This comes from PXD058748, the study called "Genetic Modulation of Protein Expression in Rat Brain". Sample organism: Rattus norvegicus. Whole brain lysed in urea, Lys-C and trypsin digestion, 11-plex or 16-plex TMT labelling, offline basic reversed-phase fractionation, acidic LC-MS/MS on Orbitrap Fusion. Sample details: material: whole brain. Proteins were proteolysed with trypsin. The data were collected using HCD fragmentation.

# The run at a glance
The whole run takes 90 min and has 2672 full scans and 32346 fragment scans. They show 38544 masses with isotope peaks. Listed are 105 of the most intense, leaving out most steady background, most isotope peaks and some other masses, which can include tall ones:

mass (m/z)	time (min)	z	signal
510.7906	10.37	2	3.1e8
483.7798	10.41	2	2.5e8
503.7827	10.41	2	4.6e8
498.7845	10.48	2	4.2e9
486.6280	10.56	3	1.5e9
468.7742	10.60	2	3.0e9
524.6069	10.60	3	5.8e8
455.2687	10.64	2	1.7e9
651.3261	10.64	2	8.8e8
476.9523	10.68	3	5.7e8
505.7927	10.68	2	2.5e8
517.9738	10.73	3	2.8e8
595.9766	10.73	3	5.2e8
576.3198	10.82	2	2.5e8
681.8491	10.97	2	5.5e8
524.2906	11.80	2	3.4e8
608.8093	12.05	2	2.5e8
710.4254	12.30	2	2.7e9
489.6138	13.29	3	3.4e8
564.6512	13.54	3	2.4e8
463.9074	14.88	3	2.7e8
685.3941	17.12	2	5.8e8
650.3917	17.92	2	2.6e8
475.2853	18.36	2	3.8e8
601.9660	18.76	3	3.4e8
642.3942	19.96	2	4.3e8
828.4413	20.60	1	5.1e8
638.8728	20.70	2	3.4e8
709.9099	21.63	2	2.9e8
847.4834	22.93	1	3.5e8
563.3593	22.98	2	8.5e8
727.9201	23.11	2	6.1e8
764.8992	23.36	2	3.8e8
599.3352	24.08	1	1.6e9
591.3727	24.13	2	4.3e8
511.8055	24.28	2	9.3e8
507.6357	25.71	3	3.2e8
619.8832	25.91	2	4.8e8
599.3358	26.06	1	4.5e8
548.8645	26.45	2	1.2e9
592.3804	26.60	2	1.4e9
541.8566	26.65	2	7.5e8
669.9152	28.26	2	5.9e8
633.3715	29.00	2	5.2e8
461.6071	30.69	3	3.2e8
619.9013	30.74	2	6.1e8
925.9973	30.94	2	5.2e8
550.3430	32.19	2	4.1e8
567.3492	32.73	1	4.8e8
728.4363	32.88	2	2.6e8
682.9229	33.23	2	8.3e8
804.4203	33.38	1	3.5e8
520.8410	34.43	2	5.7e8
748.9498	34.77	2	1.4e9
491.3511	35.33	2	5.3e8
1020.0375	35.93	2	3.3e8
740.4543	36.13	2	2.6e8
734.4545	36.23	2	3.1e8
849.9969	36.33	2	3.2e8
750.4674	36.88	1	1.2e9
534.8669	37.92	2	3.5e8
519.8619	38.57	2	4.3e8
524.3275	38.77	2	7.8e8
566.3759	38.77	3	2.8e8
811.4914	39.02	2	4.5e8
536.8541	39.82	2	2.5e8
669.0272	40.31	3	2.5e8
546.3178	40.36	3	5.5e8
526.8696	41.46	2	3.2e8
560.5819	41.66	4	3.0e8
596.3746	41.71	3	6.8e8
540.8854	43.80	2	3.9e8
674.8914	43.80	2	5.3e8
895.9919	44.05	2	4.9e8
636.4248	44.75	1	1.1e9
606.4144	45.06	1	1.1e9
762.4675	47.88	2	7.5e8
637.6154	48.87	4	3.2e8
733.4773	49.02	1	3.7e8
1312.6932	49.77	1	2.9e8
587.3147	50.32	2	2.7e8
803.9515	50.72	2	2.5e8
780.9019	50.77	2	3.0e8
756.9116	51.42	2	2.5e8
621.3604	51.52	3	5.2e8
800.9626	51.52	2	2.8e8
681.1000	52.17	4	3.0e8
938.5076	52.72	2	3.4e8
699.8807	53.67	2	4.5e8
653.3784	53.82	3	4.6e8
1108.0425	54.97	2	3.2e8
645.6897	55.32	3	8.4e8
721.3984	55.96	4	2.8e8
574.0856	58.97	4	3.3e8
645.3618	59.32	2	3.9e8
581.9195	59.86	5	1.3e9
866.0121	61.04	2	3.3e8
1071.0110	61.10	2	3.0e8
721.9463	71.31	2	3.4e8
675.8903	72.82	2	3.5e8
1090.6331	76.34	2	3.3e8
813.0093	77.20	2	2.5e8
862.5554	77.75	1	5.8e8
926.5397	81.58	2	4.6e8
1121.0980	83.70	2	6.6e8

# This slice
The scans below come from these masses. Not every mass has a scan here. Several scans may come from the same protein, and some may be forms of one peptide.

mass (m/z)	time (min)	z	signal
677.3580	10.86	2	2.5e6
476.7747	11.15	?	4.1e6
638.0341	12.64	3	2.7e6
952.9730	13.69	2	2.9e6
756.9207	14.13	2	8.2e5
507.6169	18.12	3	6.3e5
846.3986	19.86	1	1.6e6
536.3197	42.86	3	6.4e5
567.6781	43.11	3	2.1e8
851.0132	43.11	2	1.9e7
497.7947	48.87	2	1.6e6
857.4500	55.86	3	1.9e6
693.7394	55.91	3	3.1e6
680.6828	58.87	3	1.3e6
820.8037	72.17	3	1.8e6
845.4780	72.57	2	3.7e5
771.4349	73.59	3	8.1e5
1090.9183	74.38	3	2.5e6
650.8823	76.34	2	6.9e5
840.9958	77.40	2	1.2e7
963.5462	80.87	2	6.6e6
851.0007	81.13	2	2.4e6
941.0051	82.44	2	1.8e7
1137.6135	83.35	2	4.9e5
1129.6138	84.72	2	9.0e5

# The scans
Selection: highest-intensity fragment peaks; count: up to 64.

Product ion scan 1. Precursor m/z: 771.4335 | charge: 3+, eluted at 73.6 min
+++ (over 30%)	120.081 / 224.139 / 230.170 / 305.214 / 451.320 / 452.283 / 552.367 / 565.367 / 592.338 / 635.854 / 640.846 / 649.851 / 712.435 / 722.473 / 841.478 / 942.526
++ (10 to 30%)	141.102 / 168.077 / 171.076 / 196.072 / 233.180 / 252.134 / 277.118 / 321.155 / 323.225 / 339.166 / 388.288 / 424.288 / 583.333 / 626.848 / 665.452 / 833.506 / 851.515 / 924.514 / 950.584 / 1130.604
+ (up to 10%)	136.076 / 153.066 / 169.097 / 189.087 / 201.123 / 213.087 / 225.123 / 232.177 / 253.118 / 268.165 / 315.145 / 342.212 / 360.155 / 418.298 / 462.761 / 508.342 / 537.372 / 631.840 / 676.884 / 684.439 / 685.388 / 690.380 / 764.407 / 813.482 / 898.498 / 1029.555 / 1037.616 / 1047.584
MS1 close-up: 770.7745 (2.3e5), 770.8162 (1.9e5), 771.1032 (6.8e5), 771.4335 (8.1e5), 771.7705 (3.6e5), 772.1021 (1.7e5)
Fragment annotation: [(451.32, "y1"), (552.37, "y2"), (665.45, "y3"), (722.47, "y4"), (851.52, "y5"), (950.58, "y6"), (1037.62, "y7"), (452.28, "b1"), (565.37, "b2"), (712.44, "b3"), (841.48, "b4"), (942.53, "b5"), (1029.56, "b6"), (833.51, "y5-H2O"), (924.51, "b5-H2O"), (424.29, "a1"), (537.37, "a2"), (684.44, "a3"), (813.48, "a4"), (171.08, "internal TS-H2O"), (189.09, "internal TS"), (277.12, "internal FE"), (120.08, "imm. F"), (305.21, "intact tag")]
Sequence: [TMTpro]-FIFETSM[Oxidation]VSVEGLTK[TMTpro], probability 90%

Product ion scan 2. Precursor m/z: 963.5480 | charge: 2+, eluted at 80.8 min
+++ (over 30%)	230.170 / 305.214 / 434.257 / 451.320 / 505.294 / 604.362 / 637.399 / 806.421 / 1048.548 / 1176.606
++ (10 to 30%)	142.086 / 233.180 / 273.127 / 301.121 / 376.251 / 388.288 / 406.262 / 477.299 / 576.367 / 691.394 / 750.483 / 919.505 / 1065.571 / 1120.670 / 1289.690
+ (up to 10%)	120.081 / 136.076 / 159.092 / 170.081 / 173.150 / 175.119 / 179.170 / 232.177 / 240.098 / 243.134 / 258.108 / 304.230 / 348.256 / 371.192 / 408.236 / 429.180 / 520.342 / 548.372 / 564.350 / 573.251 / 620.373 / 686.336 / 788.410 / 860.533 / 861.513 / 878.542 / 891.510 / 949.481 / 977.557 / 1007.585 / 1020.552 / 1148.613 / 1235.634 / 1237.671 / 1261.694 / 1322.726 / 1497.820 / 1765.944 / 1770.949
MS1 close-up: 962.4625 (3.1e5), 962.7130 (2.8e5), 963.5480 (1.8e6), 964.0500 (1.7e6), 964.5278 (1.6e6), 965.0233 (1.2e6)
Fragment annotation: [(451.32, "y1"), (637.40, "y2"), (750.48, "y3"), (878.54, "y4"), (1007.59, "y5"), (1120.67, "y6"), (1322.73, "y8"), (434.26, "b1"), (505.29, "b2"), (604.36, "b3"), (691.39, "b4"), (806.42, "b5"), (919.51, "b6"), (1048.55, "b7"), (1176.61, "b8"), (1289.69, "b9"), (620.37, "y2-NH3"), (860.53, "y4-H2O"), (861.51, "y4-NH3"), (788.41, "b5-H2O"), (406.26, "a1"), (477.30, "a2"), (576.37, "a3"), (891.51, "a6"), (1020.55, "a7"), (1148.61, "a8"), (1261.69, "a9"), (240.10, "internal EQ-H2O"), (243.13, "internal LE"), (258.11, "internal EQ"), (371.19, "internal LEQ"), (159.09, "imm. W"), (305.21, "intact tag")]
Sequence: [TMTpro]-EAVSDLEQLWK[TMTpro], probability 99%

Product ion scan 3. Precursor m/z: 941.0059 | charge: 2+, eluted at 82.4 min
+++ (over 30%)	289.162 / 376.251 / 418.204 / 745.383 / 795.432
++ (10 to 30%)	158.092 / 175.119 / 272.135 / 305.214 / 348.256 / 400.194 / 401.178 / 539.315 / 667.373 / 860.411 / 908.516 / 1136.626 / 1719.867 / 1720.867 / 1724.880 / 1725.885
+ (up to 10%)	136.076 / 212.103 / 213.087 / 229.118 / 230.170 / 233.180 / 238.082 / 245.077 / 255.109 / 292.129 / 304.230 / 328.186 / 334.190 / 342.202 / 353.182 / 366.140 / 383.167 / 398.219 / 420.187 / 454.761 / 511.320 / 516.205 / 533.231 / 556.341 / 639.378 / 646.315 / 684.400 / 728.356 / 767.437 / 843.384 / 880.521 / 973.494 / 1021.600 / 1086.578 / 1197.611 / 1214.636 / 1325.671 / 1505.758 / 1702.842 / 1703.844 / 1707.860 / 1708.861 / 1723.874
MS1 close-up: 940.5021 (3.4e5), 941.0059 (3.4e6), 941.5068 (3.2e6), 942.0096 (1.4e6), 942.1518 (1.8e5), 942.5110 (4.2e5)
Fragment annotation: [(175.12, "y1"), (289.16, "y2"), (418.20, "y3"), (533.23, "y4"), (646.32, "y5"), (745.38, "y6"), (860.41, "y7"), (973.49, "y8"), (1086.58, "y9"), (1214.64, "y10"), (1505.76, "y12"), (376.25, "b1"), (539.32, "b2"), (667.37, "b3"), (795.43, "b4"), (908.52, "b5"), (1021.60, "b6"), (1136.63, "b7"), (158.09, "y1-NH3"), (272.14, "y2-NH3"), (400.19, "y3-H2O"), (401.18, "y3-NH3"), (516.21, "y4-NH3"), (728.36, "y6-NH3"), (843.38, "y7-NH3"), (1197.61, "y10-NH3"), (1325.67, "y11-NH3"), (348.26, "a1"), (511.32, "a2"), (639.38, "a3"), (767.44, "a4"), (880.52, "a5"), (229.12, "internal LD"), (245.08, "internal DE"), (292.13, "internal YQ"), (328.19, "internal LDV"), (342.20, "internal ILD"), (420.19, "internal YQQ"), (136.08, "imm. Y"), (305.21, "intact tag")]
Sequence: [TMTpro]-AYQQILDVLDENR, probability 99%

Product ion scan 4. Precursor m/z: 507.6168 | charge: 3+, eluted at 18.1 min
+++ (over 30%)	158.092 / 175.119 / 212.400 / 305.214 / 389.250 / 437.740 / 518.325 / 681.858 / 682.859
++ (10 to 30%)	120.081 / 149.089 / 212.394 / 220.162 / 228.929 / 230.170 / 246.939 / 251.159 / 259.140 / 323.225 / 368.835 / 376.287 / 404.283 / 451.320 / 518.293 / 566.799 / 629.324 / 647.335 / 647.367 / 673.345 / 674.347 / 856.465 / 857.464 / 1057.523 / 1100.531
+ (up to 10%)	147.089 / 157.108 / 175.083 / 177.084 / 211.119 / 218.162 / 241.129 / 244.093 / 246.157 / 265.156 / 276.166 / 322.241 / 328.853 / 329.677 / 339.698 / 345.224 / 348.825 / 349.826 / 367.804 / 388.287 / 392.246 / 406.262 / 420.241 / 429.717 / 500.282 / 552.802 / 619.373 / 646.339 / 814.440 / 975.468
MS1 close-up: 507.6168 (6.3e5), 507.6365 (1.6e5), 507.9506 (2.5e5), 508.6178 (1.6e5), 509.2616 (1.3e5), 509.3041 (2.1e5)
Fragment annotation: [(175.12, "y1"), (276.17, "y2"), (389.25, "y3"), (518.29, "y4"), (647.34, "y5"), (437.74, "y7++"), (404.28, "b1"), (518.33, "b2"), (647.37, "b3"), (566.80, "b7++"), (157.11, "y1-H2O"), (158.09, "y1-NH3"), (259.14, "y2-NH3"), (500.28, "y4-H2O"), (629.32, "y5-H2O"), (856.47, "y7-H2O"), (1100.53, "y9-NH3"), (376.29, "a1"), (619.37, "a3"), (244.09, "internal NE"), (305.21, "intact tag")]
Sequence: [TMTpro]-VNEAREELTR, probability 99%

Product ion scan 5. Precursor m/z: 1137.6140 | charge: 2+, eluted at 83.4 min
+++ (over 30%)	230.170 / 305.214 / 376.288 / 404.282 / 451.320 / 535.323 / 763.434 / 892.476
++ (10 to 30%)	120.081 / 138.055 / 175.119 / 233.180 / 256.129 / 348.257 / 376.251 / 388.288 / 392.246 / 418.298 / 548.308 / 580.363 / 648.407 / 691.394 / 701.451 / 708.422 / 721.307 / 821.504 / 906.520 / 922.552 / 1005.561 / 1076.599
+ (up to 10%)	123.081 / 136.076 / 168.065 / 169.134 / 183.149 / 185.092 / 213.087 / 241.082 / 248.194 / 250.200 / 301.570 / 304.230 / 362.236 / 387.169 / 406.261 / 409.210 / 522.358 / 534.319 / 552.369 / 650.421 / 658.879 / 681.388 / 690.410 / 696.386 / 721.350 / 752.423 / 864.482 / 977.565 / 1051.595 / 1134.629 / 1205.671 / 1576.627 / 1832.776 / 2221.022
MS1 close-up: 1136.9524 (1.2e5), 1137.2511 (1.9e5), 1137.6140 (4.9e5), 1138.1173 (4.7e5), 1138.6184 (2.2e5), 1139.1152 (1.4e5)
Fragment annotation: [(451.32, "y1"), (580.36, "y2"), (708.42, "y3"), (821.50, "y4"), (922.55, "y5"), (1051.60, "y6"), (404.28, "b1"), (535.32, "b2"), (648.41, "b3"), (763.43, "b4"), (892.48, "b5"), (1005.56, "b6"), (1076.60, "b7"), (690.41, "y3-H2O"), (691.39, "y3-NH3"), (1134.63, "y7-CH4SO"), (1205.67, "y8-CH4SO"), (376.29, "a1"), (864.48, "a5"), (977.57, "a6"), (305.21, "intact tag")]
Sequence: [TMTpro]-VMLDELAM[Oxidation]ETLQEK[TMTpro], probability 99%

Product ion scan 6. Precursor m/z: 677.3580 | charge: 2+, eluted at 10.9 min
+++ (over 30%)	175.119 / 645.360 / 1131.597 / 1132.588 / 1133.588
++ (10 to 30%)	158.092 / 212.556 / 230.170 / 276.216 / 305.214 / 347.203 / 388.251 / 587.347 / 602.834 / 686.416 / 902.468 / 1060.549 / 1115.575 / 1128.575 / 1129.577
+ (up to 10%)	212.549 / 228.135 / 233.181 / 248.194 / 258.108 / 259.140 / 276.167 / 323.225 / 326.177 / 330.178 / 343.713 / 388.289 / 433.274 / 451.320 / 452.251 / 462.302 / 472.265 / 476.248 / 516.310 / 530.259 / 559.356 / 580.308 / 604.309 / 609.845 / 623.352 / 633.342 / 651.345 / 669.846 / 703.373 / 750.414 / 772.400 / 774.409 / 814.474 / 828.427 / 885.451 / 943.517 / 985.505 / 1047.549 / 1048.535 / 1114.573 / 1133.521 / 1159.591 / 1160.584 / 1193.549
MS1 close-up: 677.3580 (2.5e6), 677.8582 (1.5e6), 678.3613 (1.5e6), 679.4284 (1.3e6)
Fragment annotation: [(175.12, "y1"), (276.17, "y2"), (347.20, "y3"), (476.25, "y4"), (604.31, "y5"), (703.37, "y6"), (774.41, "y7"), (902.47, "y8"), (452.25, "b1"), (580.31, "b2"), (651.35, "b3"), (750.41, "b4"), (158.09, "y1-NH3"), (259.14, "y2-NH3"), (330.18, "y3-NH3"), (885.45, "y8-NH3"), (516.31, "b2-CH4SO"), (587.35, "b3-CH4SO"), (686.42, "b4-CH4SO"), (814.47, "b5-CH4SO"), (943.52, "b6-CH4SO"), (1060.55, "b7-H2O"), (623.35, "a3"), (645.36, "p-CH4SO++"), (305.21, "intact tag")]
Sequence: [TMTpro]-M[Oxidation]QAVQEATR, probability 99%

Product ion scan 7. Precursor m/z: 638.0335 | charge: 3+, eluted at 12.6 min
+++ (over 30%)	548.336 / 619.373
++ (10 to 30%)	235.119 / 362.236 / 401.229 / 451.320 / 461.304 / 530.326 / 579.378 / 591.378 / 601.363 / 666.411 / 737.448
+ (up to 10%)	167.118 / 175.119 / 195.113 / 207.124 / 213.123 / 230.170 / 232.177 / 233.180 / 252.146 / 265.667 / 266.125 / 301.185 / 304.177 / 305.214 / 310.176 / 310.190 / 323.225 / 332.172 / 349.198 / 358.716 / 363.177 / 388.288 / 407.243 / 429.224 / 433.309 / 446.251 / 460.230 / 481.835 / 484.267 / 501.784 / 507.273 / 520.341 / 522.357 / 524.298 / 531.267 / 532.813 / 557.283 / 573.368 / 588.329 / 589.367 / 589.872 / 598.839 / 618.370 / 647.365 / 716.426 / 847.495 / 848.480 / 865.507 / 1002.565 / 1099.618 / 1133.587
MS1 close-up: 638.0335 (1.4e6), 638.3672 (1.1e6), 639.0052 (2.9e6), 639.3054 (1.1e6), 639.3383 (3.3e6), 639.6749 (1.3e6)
Fragment annotation: [(451.32, "y1"), (522.36, "y2"), (579.38, "y3"), (666.41, "y4"), (737.45, "y5"), (865.51, "y6"), (1002.57, "y7"), (501.78, "y7++"), (1099.62, "y8"), (598.84, "y9++"), (647.37, "y10++"), (362.24, "b1"), (461.30, "b2"), (548.34, "b3"), (619.37, "b4"), (716.43, "b5"), (524.30, "b8++"), (588.33, "b9++"), (847.50, "y6-H2O"), (848.48, "y6-NH3"), (530.33, "b3-H2O"), (601.36, "b4-H2O"), (433.31, "a2"), (520.34, "a3"), (591.38, "a4"), (167.12, "internal PP-CO"), (195.11, "internal PP"), (207.12, "internal PH-CO"), (235.12, "internal PH"), (266.13, "internal HQ"), (332.17, "internal PPH"), (363.18, "internal PHQ"), (429.22, "internal PPPH"), (460.23, "internal PPHQ"), (531.27, "internal PPHQA"), (557.28, "internal PPPHQ"), (305.21, "intact tag")]
Sequence: [TMTpro]-GVSAPPPHQASGAK[TMTpro], probability 99%

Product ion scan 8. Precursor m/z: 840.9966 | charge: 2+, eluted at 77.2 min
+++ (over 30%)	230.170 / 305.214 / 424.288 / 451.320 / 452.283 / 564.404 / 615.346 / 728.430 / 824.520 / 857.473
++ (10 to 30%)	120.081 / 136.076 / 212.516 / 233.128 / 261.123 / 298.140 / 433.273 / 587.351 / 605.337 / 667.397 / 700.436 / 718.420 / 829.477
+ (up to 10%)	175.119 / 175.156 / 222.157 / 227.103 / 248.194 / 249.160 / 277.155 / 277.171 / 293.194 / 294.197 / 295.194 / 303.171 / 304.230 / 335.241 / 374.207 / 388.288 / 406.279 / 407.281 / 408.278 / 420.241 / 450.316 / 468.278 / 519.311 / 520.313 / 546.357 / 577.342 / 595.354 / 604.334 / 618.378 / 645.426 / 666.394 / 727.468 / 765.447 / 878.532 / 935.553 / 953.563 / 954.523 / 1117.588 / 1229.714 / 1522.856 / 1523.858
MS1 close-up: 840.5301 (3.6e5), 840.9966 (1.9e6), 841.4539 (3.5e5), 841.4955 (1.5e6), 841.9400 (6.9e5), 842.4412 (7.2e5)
Fragment annotation: [(451.32, "y1"), (564.40, "y2"), (727.47, "y3"), (824.52, "y4"), (953.56, "y5"), (1229.71, "y7"), (452.28, "b1"), (615.35, "b2"), (728.43, "b3"), (857.47, "b4"), (954.52, "b5"), (1117.59, "b6"), (935.55, "y5-H2O"), (468.28, "y5-H2O++"), (424.29, "a1"), (587.35, "a2"), (700.44, "a3"), (829.48, "a4"), (227.10, "internal EP"), (233.13, "internal PY-CO"), (249.16, "internal YL-CO"), (261.12, "internal PY"), (277.16, "internal YL"), (374.21, "internal PYL"), (120.08, "imm. F"), (136.08, "imm. Y"), (305.21, "intact tag")]
Sequence: [TMTpro]-FYLEPYLK[TMTpro], probability 99%

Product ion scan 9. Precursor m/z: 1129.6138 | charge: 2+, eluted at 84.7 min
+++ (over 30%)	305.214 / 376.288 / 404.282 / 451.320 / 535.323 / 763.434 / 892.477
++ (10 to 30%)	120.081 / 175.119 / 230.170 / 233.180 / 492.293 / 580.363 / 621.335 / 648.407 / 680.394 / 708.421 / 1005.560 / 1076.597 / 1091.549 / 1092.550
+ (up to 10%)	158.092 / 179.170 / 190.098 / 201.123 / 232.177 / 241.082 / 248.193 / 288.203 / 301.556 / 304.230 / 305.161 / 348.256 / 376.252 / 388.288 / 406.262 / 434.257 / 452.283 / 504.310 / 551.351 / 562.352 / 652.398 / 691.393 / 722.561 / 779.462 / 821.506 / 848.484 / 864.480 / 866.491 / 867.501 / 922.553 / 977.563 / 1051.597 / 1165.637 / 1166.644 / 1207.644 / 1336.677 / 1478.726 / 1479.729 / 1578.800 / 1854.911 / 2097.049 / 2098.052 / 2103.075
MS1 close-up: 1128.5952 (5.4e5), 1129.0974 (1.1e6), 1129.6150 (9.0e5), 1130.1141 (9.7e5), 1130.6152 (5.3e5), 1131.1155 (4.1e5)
Relative to scan 5, the neutral mass is about 16.00 Da lighter. Shared peaks include that scan's b6, b7, y1, y2, y3, y4, y5 and y6.
Fragment annotation: [(451.32, "y1"), (580.36, "y2"), (708.42, "y3"), (821.51, "y4"), (922.55, "y5"), (1051.60, "y6"), (404.28, "b1"), (535.32, "b2"), (648.41, "b3"), (763.43, "b4"), (892.48, "b5"), (1005.56, "b6"), (1076.60, "b7"), (1207.64, "b8"), (1336.68, "b9"), (562.35, "y2-H2O"), (691.39, "y3-NH3"), (376.29, "a1"), (864.48, "a5"), (977.56, "a6"), (305.21, "intact tag")]
Sequence: [TMTpro]-VMLDELAMETLQEK[TMTpro], probability 99%
Another precursor seems to contribute: [TMTpro]-VFEVSLADLQNDEVAFR (2+), giving y1 175.12, y4 492.29, b2 551.35, y5 621.34, b3 680.39, b4 779.46, b5 866.49, y9 1091.55, b8 1165.64

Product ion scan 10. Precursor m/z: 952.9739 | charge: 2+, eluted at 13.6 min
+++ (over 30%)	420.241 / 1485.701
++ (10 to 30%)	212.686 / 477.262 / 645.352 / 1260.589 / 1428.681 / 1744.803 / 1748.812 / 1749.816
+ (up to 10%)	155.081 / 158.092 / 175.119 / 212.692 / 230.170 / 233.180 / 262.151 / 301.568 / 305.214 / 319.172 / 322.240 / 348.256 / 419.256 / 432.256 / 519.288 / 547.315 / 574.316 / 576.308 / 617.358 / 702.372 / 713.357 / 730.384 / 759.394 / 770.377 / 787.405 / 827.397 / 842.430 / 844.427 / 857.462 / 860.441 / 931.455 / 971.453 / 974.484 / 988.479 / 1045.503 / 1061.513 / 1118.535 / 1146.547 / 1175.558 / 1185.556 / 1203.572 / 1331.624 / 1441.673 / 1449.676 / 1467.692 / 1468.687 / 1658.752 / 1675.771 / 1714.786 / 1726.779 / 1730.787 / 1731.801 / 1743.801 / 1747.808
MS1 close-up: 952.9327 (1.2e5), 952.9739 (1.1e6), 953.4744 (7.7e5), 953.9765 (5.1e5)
Fragment annotation: [(175.12, "y1"), (262.15, "y2"), (319.17, "y3"), (432.26, "y4"), (519.29, "y5"), (576.31, "y6"), (730.38, "y8"), (787.41, "y9"), (844.43, "y10"), (931.46, "y11"), (988.48, "y12"), (1045.50, "y13"), (1146.55, "y14"), (1203.57, "y15"), (1260.59, "y16"), (1331.62, "y17"), (1428.68, "y18"), (1485.70, "y19"), (420.24, "b1"), (477.26, "b2"), (574.32, "b3"), (645.35, "b4"), (702.37, "b5"), (759.39, "b6"), (860.44, "b7"), (974.48, "b9"), (1061.51, "b10"), (1118.54, "b11"), (1175.56, "b12"), (158.09, "y1-NH3"), (713.36, "y8-NH3"), (770.38, "y9-NH3"), (827.40, "y10-NH3"), (971.45, "y12-NH3"), (1185.56, "y15-H2O"), (1467.69, "y19-H2O"), (1468.69, "y19-NH3"), (842.43, "b7-H2O"), (617.36, "a4"), (155.08, "internal GP"), (305.21, "intact tag")]
Sequence: [TMTpro]-DGPAGGTGGSGGPGGSLGSR, probability 99%

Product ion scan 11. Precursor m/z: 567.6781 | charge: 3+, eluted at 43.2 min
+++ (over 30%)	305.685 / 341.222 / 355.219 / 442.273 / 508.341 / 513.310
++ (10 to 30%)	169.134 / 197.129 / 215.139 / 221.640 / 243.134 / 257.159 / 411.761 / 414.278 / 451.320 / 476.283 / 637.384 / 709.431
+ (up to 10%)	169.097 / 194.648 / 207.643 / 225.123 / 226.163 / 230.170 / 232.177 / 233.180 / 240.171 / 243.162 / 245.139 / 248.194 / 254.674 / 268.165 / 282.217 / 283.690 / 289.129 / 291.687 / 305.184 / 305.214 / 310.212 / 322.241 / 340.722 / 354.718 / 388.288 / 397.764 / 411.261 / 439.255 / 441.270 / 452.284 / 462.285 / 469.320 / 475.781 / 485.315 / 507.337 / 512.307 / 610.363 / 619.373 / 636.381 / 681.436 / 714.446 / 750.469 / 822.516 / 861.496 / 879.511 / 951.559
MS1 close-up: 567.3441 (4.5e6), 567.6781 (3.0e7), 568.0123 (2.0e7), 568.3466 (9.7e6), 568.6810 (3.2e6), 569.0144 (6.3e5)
Fragment annotation: [(451.32, "y1"), (226.16, "y1++"), (508.34, "y2"), (254.67, "y2++"), (637.38, "y3"), (750.47, "y4"), (879.51, "y5"), (442.27, "b1"), (221.64, "b1++"), (513.31, "b2"), (257.16, "b2++"), (610.36, "b3"), (305.69, "b3++"), (709.43, "b4"), (355.22, "b4++"), (822.52, "b5"), (411.76, "b5++"), (951.56, "b6"), (476.28, "b6++"), (619.37, "y3-H2O"), (861.50, "y5-H2O"), (414.28, "a1"), (485.32, "a2"), (681.44, "a4"), (169.10, "internal AP"), (169.13, "internal PV-CO"), (197.13, "internal PV"), (215.14, "internal LE-CO"), (225.12, "internal LE-H2O"), (243.13, "internal LE"), (268.17, "internal APV"), (310.21, "internal PVL"), (439.26, "internal PVLE"), (305.21, "intact tag")]
Sequence: [TMTpro]-HAPVLELEGK[TMTpro], probability 99%

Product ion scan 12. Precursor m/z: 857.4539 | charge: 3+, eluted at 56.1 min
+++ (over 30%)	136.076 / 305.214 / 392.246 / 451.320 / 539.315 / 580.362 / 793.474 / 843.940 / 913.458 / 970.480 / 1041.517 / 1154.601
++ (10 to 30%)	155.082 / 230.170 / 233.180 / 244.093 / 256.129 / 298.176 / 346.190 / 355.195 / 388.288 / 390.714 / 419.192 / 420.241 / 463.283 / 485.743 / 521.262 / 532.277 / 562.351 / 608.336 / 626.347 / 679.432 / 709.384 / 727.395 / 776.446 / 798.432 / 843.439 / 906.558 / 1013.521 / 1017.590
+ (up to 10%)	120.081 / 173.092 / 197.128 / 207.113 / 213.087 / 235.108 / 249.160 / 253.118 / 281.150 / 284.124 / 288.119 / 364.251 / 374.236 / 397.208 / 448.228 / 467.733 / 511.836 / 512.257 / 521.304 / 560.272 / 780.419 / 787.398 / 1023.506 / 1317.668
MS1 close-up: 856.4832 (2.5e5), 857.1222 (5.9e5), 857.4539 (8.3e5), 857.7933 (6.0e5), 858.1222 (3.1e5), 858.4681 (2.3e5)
Fragment annotation: [(451.32, "y1"), (580.36, "y2"), (679.43, "y3"), (793.47, "y4"), (906.56, "y5"), (392.25, "b1"), (539.32, "b2"), (626.35, "b3"), (727.40, "b4"), (798.43, "b5"), (913.46, "b6"), (970.48, "b7"), (1041.52, "b8"), (1154.60, "b9"), (1317.67, "b10"), (562.35, "y2-H2O"), (776.45, "y4-NH3"), (1017.59, "y6-H2O"), (521.30, "b2-H2O"), (608.34, "b3-H2O"), (709.38, "b4-H2O"), (780.42, "b5-H2O"), (1023.51, "b8-H2O"), (364.25, "a1"), (1013.52, "a8"), (155.08, "internal TA-H2O"), (173.09, "internal TA"), (207.11, "internal FS-CO"), (235.11, "internal FS"), (244.09, "internal ADG"), (288.12, "internal TAD"), (120.08, "imm. F"), (136.08, "imm. Y"), (305.21, "intact tag")]
Sequence: [TMTpro]-SFSTADGAIYAM[Oxidation]EINVEK[TMTpro], probability 90%

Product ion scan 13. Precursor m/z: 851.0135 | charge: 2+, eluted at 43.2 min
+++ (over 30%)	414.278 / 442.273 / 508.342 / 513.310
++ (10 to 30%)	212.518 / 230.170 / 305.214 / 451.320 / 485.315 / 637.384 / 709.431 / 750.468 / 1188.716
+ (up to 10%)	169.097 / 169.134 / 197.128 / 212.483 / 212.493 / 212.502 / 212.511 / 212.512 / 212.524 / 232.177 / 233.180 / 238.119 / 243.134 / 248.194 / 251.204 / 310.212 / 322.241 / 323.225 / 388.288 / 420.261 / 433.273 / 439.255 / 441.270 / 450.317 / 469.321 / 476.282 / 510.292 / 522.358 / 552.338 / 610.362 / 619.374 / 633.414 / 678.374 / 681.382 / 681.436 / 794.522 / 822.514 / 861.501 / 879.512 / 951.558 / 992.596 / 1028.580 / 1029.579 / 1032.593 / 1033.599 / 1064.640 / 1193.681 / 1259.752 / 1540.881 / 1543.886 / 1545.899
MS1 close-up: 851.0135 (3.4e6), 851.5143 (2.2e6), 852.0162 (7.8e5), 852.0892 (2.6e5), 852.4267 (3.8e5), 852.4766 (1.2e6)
Same neutral mass as scan 11, in a different charge state and at about the same time. Recurring here: scan 11's b5, b6, b6++, y1, y2, y3, y4 and y5.
Fragment annotation: [(451.32, "y1"), (508.34, "y2"), (637.38, "y3"), (750.47, "y4"), (879.51, "y5"), (992.60, "y6"), (1188.72, "y8"), (1259.75, "y9"), (442.27, "b1"), (513.31, "b2"), (610.36, "b3"), (709.43, "b4"), (822.51, "b5"), (951.56, "b6"), (476.28, "b6++"), (1064.64, "b7"), (1193.68, "b8"), (619.37, "y3-H2O"), (861.50, "y5-H2O"), (414.28, "a1"), (485.32, "a2"), (681.44, "a4"), (794.52, "a5"), (169.10, "internal AP"), (169.13, "internal PV-CO"), (197.13, "internal PV"), (243.13, "internal LE"), (310.21, "internal PVL"), (439.26, "internal PVLE"), (552.34, "internal PVLEL"), (681.38, "internal PVLELE"), (305.21, "intact tag")]
Sequence: [TMTpro]-HAPVLELEGK[TMTpro], probability 99%

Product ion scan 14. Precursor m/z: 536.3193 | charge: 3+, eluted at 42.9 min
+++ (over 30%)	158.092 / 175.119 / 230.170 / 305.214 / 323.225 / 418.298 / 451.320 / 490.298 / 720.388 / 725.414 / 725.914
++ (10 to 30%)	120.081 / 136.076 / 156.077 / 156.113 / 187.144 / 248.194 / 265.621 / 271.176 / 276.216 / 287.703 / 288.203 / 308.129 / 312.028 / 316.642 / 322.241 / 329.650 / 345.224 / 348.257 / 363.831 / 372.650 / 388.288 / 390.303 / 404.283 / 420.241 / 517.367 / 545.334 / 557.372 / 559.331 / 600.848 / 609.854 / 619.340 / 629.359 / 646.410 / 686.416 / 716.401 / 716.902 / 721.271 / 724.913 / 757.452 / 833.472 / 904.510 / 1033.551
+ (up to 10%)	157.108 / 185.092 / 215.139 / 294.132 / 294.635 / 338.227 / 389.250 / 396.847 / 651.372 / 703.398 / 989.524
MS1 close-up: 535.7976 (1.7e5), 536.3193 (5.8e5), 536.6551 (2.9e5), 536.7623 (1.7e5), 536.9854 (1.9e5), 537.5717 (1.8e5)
Fragment annotation: [(175.12, "y1"), (288.20, "y2"), (389.25, "y3"), (490.30, "y4"), (619.34, "y5"), (720.39, "y6"), (833.47, "y7"), (904.51, "y8"), (1033.55, "y9"), (418.30, "b1"), (287.70, "b2++"), (559.33, "b7++"), (609.85, "b8++"), (157.11, "y1-H2O"), (158.09, "y1-NH3"), (271.18, "y2-NH3"), (557.37, "b2-NH3"), (686.42, "b3-NH3"), (757.45, "b4-NH3"), (600.85, "b8-H2O++"), (651.37, "b9-H2O++"), (390.30, "a1"), (305.21, "intact tag")]
Sequence: [TMTpro]-LREALTETTLR, probability 99%

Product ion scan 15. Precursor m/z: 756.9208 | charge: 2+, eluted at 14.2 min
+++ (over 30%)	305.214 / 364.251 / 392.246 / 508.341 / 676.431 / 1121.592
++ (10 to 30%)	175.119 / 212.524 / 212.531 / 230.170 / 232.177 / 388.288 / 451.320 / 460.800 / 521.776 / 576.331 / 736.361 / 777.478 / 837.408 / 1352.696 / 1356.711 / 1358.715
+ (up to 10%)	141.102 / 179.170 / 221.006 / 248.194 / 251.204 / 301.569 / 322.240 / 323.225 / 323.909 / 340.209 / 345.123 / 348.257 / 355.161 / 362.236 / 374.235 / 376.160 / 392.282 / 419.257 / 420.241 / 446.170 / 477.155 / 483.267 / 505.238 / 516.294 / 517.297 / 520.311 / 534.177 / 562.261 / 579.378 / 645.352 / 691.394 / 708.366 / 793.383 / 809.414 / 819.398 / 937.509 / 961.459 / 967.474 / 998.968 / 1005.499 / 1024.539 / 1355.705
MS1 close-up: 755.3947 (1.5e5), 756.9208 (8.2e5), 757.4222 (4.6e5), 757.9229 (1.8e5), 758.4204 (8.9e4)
Fragment annotation: [(451.32, "y1"), (508.34, "y2"), (579.38, "y3"), (676.43, "y4"), (777.48, "y5"), (937.51, "y6"), (1024.54, "y7"), (1121.59, "y8"), (392.25, "b1"), (576.33, "b3"), (736.36, "b4"), (837.41, "b5"), (1005.50, "b7"), (819.40, "b5-H2O"), (364.25, "a1"), (708.37, "a4"), (809.41, "a5"), (345.12, "internal PSC[Carbamidomethyl]"), (446.17, "internal PSC[Carbamidomethyl]T"), (305.21, "intact tag")]
Sequence: [TMTpro]-SPSC[Carbamidomethyl]TPAGK[TMTpro], probability 99%

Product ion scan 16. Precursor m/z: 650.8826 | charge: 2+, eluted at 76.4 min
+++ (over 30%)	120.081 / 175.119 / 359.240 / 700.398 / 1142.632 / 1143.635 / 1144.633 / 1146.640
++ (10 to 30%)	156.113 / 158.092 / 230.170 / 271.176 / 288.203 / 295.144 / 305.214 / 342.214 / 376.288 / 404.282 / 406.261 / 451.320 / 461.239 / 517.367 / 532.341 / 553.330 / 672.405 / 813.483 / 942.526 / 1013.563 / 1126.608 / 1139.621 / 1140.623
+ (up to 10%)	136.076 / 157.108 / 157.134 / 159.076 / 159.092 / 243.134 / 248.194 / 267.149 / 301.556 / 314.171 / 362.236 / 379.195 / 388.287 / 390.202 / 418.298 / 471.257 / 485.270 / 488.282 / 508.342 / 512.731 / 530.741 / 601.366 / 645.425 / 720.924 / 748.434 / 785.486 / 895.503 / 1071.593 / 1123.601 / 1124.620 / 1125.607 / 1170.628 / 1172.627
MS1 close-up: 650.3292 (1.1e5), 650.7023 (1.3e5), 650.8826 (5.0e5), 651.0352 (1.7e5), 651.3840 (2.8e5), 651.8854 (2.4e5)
Fragment annotation: [(175.12, "y1"), (288.20, "y2"), (359.24, "y3"), (488.28, "y4"), (601.37, "y5"), (748.43, "y6"), (895.50, "y7"), (406.26, "b1"), (553.33, "b2"), (700.40, "b3"), (813.48, "b4"), (942.53, "b5"), (1013.56, "b6"), (157.11, "y1-H2O"), (158.09, "y1-NH3"), (271.18, "y2-NH3"), (342.21, "y3-NH3"), (471.26, "y4-NH3"), (672.41, "a3"), (785.49, "a4"), (243.13, "internal LE"), (267.15, "internal FF-CO"), (295.14, "internal FF"), (314.17, "internal LEA"), (390.20, "internal FLE"), (461.24, "internal FLEA"), (120.08, "imm. F"), (305.21, "intact tag")]
Sequence: [TMTpro]-TFFLEALR, probability 99%

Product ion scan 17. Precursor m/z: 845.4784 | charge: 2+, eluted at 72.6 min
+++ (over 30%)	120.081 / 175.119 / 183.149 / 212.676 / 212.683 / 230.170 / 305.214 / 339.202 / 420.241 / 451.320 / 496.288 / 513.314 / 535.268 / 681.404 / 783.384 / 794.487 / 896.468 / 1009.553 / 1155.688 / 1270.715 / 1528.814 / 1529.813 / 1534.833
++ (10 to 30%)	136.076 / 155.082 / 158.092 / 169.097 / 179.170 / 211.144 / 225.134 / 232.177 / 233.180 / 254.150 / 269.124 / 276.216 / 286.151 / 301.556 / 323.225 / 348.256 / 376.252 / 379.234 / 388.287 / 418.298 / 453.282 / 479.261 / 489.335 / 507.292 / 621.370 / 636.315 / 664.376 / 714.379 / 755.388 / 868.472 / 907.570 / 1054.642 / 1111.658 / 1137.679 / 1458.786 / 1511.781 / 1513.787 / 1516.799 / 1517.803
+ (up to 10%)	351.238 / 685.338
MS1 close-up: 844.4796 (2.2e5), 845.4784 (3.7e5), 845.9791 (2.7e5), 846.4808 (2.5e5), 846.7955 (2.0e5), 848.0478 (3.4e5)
Fragment annotation: [(175.12, "y1"), (513.31, "y4"), (681.40, "y6"), (794.49, "y7"), (907.57, "y8"), (1054.64, "y9"), (1155.69, "y10"), (1270.72, "y11"), (420.24, "b1"), (535.27, "b2"), (636.32, "b3"), (783.38, "b4"), (896.47, "b5"), (1009.55, "b6"), (158.09, "y1-NH3"), (286.15, "y2-NH3"), (496.29, "y4-NH3"), (664.38, "y6-NH3"), (1137.68, "y10-H2O"), (755.39, "a4"), (868.47, "a5"), (169.10, "internal PA"), (183.15, "internal LP-CO"), (211.14, "internal LP"), (339.20, "internal PLQ"), (379.23, "internal LPAP"), (507.29, "internal PAPLQ"), (120.08, "imm. F"), (305.21, "intact tag")]
Sequence: [TMTpro]-DDTFLLPAPLQR, probability 99%

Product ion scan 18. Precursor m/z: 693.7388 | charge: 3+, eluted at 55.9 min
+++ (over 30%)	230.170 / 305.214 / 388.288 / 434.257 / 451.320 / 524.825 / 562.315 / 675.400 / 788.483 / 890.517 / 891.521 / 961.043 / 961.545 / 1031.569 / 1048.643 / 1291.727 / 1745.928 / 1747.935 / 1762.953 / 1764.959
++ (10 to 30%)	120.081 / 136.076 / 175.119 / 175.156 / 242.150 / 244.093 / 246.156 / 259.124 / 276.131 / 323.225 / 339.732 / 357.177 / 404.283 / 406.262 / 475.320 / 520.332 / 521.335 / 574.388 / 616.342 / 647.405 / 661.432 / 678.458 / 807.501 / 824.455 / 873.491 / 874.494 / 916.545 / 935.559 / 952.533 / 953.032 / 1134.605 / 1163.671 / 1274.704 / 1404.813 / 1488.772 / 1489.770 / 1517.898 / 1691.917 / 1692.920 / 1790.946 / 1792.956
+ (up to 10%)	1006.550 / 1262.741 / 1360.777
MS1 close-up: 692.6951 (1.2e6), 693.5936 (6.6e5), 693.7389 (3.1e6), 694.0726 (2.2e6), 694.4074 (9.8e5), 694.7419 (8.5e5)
Fragment annotation: [(451.32, "y1"), (678.46, "y3"), (339.73, "y3++"), (807.50, "y4"), (935.56, "y5"), (1048.64, "y6"), (524.83, "y6++"), (1163.67, "y7"), (1291.73, "y8"), (1404.81, "y9"), (1517.90, "y10"), (434.26, "b1"), (562.32, "b2"), (675.40, "b3"), (788.48, "b4"), (916.55, "b5"), (1031.57, "b6"), (661.43, "y3-NH3"), (1274.70, "y8-NH3"), (406.26, "a1"), (647.41, "a3"), (357.18, "internal IQD"), (305.21, "intact tag")]
Sequence: [TMTpro]-EQLIQDLQEARK[TMTpro], probability 99%

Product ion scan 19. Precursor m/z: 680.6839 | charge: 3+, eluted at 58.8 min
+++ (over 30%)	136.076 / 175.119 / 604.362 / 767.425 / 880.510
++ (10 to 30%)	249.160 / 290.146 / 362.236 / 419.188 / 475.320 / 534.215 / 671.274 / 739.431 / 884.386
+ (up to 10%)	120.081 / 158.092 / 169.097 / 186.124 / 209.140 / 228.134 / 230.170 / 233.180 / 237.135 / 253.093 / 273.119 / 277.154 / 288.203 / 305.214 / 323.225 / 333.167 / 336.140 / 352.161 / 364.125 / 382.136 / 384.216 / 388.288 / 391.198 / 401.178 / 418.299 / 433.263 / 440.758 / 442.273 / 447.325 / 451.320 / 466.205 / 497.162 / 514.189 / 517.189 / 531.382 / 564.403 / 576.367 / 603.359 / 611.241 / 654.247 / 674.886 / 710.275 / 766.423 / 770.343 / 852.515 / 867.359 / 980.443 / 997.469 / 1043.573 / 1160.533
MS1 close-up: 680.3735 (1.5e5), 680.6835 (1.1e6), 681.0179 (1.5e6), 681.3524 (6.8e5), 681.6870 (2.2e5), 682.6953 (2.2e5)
Fragment annotation: [(175.12, "y1"), (290.15, "y2"), (419.19, "y3"), (534.22, "y4"), (671.27, "y5"), (336.14, "y5++"), (770.34, "y6"), (884.39, "y7"), (997.47, "y8"), (1160.53, "y9"), (362.24, "b1"), (475.32, "b2"), (604.36, "b3"), (767.43, "b4"), (880.51, "b5"), (1043.57, "b6"), (158.09, "y1-NH3"), (273.12, "y2-NH3"), (401.18, "y3-H2O"), (517.19, "y4-NH3"), (654.25, "y5-NH3"), (867.36, "y7-NH3"), (980.44, "y8-NH3"), (447.33, "a2"), (576.37, "a3"), (739.43, "a4"), (852.52, "a5"), (209.14, "internal VH-CO"), (228.13, "internal LN"), (237.14, "internal VH"), (249.16, "internal YL-CO"), (253.09, "internal HD"), (277.15, "internal YL"), (352.16, "internal VHD"), (364.13, "internal HDE-H2O"), (382.14, "internal HDE"), (391.20, "internal YLN"), (466.21, "internal NVHD"), (497.16, "internal HDED"), (136.08, "imm. Y"), (305.21, "intact tag")]
Sequence: [TMTpro]-GLEYLYLNVHDEDR, probability 99%

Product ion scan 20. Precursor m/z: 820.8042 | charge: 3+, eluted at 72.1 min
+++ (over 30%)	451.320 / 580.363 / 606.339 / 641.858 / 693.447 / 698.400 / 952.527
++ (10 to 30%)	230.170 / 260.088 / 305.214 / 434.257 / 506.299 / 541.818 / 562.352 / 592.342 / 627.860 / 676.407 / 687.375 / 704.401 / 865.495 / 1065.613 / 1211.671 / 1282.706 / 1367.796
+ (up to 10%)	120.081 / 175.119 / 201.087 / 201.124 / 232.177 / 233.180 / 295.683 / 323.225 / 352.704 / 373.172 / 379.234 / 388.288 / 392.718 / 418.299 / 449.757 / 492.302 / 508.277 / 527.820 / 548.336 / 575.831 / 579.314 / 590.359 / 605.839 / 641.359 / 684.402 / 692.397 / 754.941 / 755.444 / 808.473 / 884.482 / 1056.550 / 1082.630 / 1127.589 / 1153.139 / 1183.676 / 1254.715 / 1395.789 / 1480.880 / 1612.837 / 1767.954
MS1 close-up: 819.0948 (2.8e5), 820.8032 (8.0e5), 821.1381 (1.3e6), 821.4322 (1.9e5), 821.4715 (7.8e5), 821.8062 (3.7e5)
Fragment annotation: [(451.32, "y1"), (580.36, "y2"), (693.45, "y3"), (808.47, "y4"), (865.50, "y5"), (952.53, "y6"), (1065.61, "y7"), (434.26, "b1"), (590.36, "b2"), (295.68, "b2++"), (704.40, "b3"), (352.70, "b3++"), (449.76, "b5++"), (506.30, "b6++"), (1082.63, "b7"), (541.82, "b7++"), (1211.67, "b8"), (606.34, "b8++"), (1282.71, "b9"), (641.86, "b9++"), (1395.79, "b10"), (698.40, "b10++"), (754.94, "b11++"), (1767.95, "b14"), (884.48, "b14++"), (562.35, "y2-H2O"), (687.38, "b3-NH3"), (392.72, "b4-NH3++"), (676.41, "a3"), (1183.68, "a8"), (1254.72, "a9"), (1367.80, "a10"), (201.09, "internal AE"), (201.12, "internal LS"), (260.09, "internal SGD"), (373.17, "internal LSGD"), (379.23, "internal PPLA"), (508.28, "internal PPLAE"), (579.31, "internal PPLAEA"), (305.21, "intact tag"), (755.44, "b11++ isotope")]
Sequence: [TMTpro]-ERNPPLAEALLSGDLEK[TMTpro], probability 99%

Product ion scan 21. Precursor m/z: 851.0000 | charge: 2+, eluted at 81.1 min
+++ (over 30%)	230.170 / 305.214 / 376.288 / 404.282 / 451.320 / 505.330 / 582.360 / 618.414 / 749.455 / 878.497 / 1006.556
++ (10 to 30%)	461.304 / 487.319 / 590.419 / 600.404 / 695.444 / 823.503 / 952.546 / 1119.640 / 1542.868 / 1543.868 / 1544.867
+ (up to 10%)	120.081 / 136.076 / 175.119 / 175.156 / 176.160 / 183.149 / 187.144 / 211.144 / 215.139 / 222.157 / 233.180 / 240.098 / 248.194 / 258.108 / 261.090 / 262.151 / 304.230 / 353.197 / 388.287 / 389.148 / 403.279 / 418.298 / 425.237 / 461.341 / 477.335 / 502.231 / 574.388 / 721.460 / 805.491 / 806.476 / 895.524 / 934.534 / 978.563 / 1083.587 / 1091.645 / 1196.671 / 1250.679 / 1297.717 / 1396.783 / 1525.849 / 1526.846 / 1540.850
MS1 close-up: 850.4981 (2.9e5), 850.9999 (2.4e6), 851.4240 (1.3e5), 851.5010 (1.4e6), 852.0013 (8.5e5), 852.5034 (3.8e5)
Fragment annotation: [(451.32, "y1"), (582.36, "y2"), (695.44, "y3"), (823.50, "y4"), (952.55, "y5"), (1083.59, "y6"), (1196.67, "y7"), (1297.72, "y8"), (404.28, "b1"), (505.33, "b2"), (618.41, "b3"), (749.46, "b4"), (878.50, "b5"), (1006.56, "b6"), (1119.64, "b7"), (1250.68, "b8"), (805.49, "y4-H2O"), (806.48, "y4-NH3"), (934.53, "y5-H2O"), (487.32, "b2-H2O"), (600.40, "b3-H2O"), (376.29, "a1"), (477.34, "a2"), (590.42, "a3"), (721.46, "a4"), (978.56, "a6"), (1091.65, "a7"), (187.14, "internal TL-CO"), (215.14, "internal TL"), (240.10, "internal EQ-H2O"), (258.11, "internal EQ"), (261.09, "internal ME"), (389.15, "internal MEQ"), (502.23, "internal LMEQ"), (305.21, "intact tag")]
Sequence: [TMTpro]-VTLMEQLMK[TMTpro], probability 99%

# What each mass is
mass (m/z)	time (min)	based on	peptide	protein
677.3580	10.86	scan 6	[TMTpro]-M[Oxidation]QAVQEATR	Plec
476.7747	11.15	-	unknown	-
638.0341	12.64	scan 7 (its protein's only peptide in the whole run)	[TMTpro]-GVSAPPPHQASGAK[TMTpro]	Snx18 (rests on one peptide)
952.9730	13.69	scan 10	[TMTpro]-DGPAGGTGGSGGPGGSLGSR	Shank1
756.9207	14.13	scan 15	[TMTpro]-SPSC[Carbamidomethyl]TPAGK[TMTpro]	Cdc42bpa
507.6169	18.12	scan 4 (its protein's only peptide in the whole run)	[TMTpro]-VNEAREELTR	Arf2 (rests on one peptide)
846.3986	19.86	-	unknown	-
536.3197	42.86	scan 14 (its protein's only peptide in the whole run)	[TMTpro]-LREALTETTLR	Ppp1r12c (rests on one peptide)
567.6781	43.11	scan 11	[TMTpro]-HAPVLELEGK[TMTpro]	Cap2
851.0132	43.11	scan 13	[TMTpro]-HAPVLELEGK[TMTpro]	Cap2
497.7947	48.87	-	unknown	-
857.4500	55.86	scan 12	[TMTpro]-SFSTADGAIYAM[Oxidation]EINVEK[TMTpro]	Pakap
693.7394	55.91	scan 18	[TMTpro]-EQLIQDLQEARK[TMTpro]	Gripap1
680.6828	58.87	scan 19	[TMTpro]-GLEYLYLNVHDEDR	Dync1li1
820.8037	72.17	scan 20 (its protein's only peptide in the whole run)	[TMTpro]-ERNPPLAEALLSGDLEK[TMTpro]	Ddi2 (rests on one peptide)
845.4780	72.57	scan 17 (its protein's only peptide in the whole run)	[TMTpro]-DDTFLLPAPLQR	Taf4 (rests on one peptide)
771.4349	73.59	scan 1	[TMTpro]-FIFETSM[Oxidation]VSVEGLTK[TMTpro]	Kalrn
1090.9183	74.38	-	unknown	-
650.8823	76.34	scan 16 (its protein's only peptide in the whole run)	[TMTpro]-TFFLEALR	Hdhd2 (rests on one peptide)
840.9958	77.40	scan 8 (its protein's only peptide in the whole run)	[TMTpro]-FYLEPYLK[TMTpro]	Uqcrb (rests on one peptide)
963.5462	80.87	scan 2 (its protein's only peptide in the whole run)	[TMTpro]-EAVSDLEQLWK[TMTpro]	Signal recognition particle subunit SRP72 (A6JCW4) (rests on one peptide)
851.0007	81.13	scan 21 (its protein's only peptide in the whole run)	[TMTpro]-VTLMEQLMK[TMTpro]	Pgm2l1 (rests on one peptide)
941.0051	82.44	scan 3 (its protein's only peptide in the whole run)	[TMTpro]-AYQQILDVLDENR	Mff (rests on one peptide)
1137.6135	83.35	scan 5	[TMTpro]-VMLDELAM[Oxidation]ETLQEK[TMTpro]	Gripap1
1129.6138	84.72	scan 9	[TMTpro]-VMLDELAMETLQEK[TMTpro]	Gripap1

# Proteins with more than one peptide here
- Scans 5, 9 and 18: 2 peptides of GRIP1-associated protein 1 (Gripap1, Q9JHZ4). These scans cover residues 409-420 and 427-440 of its 837 residues.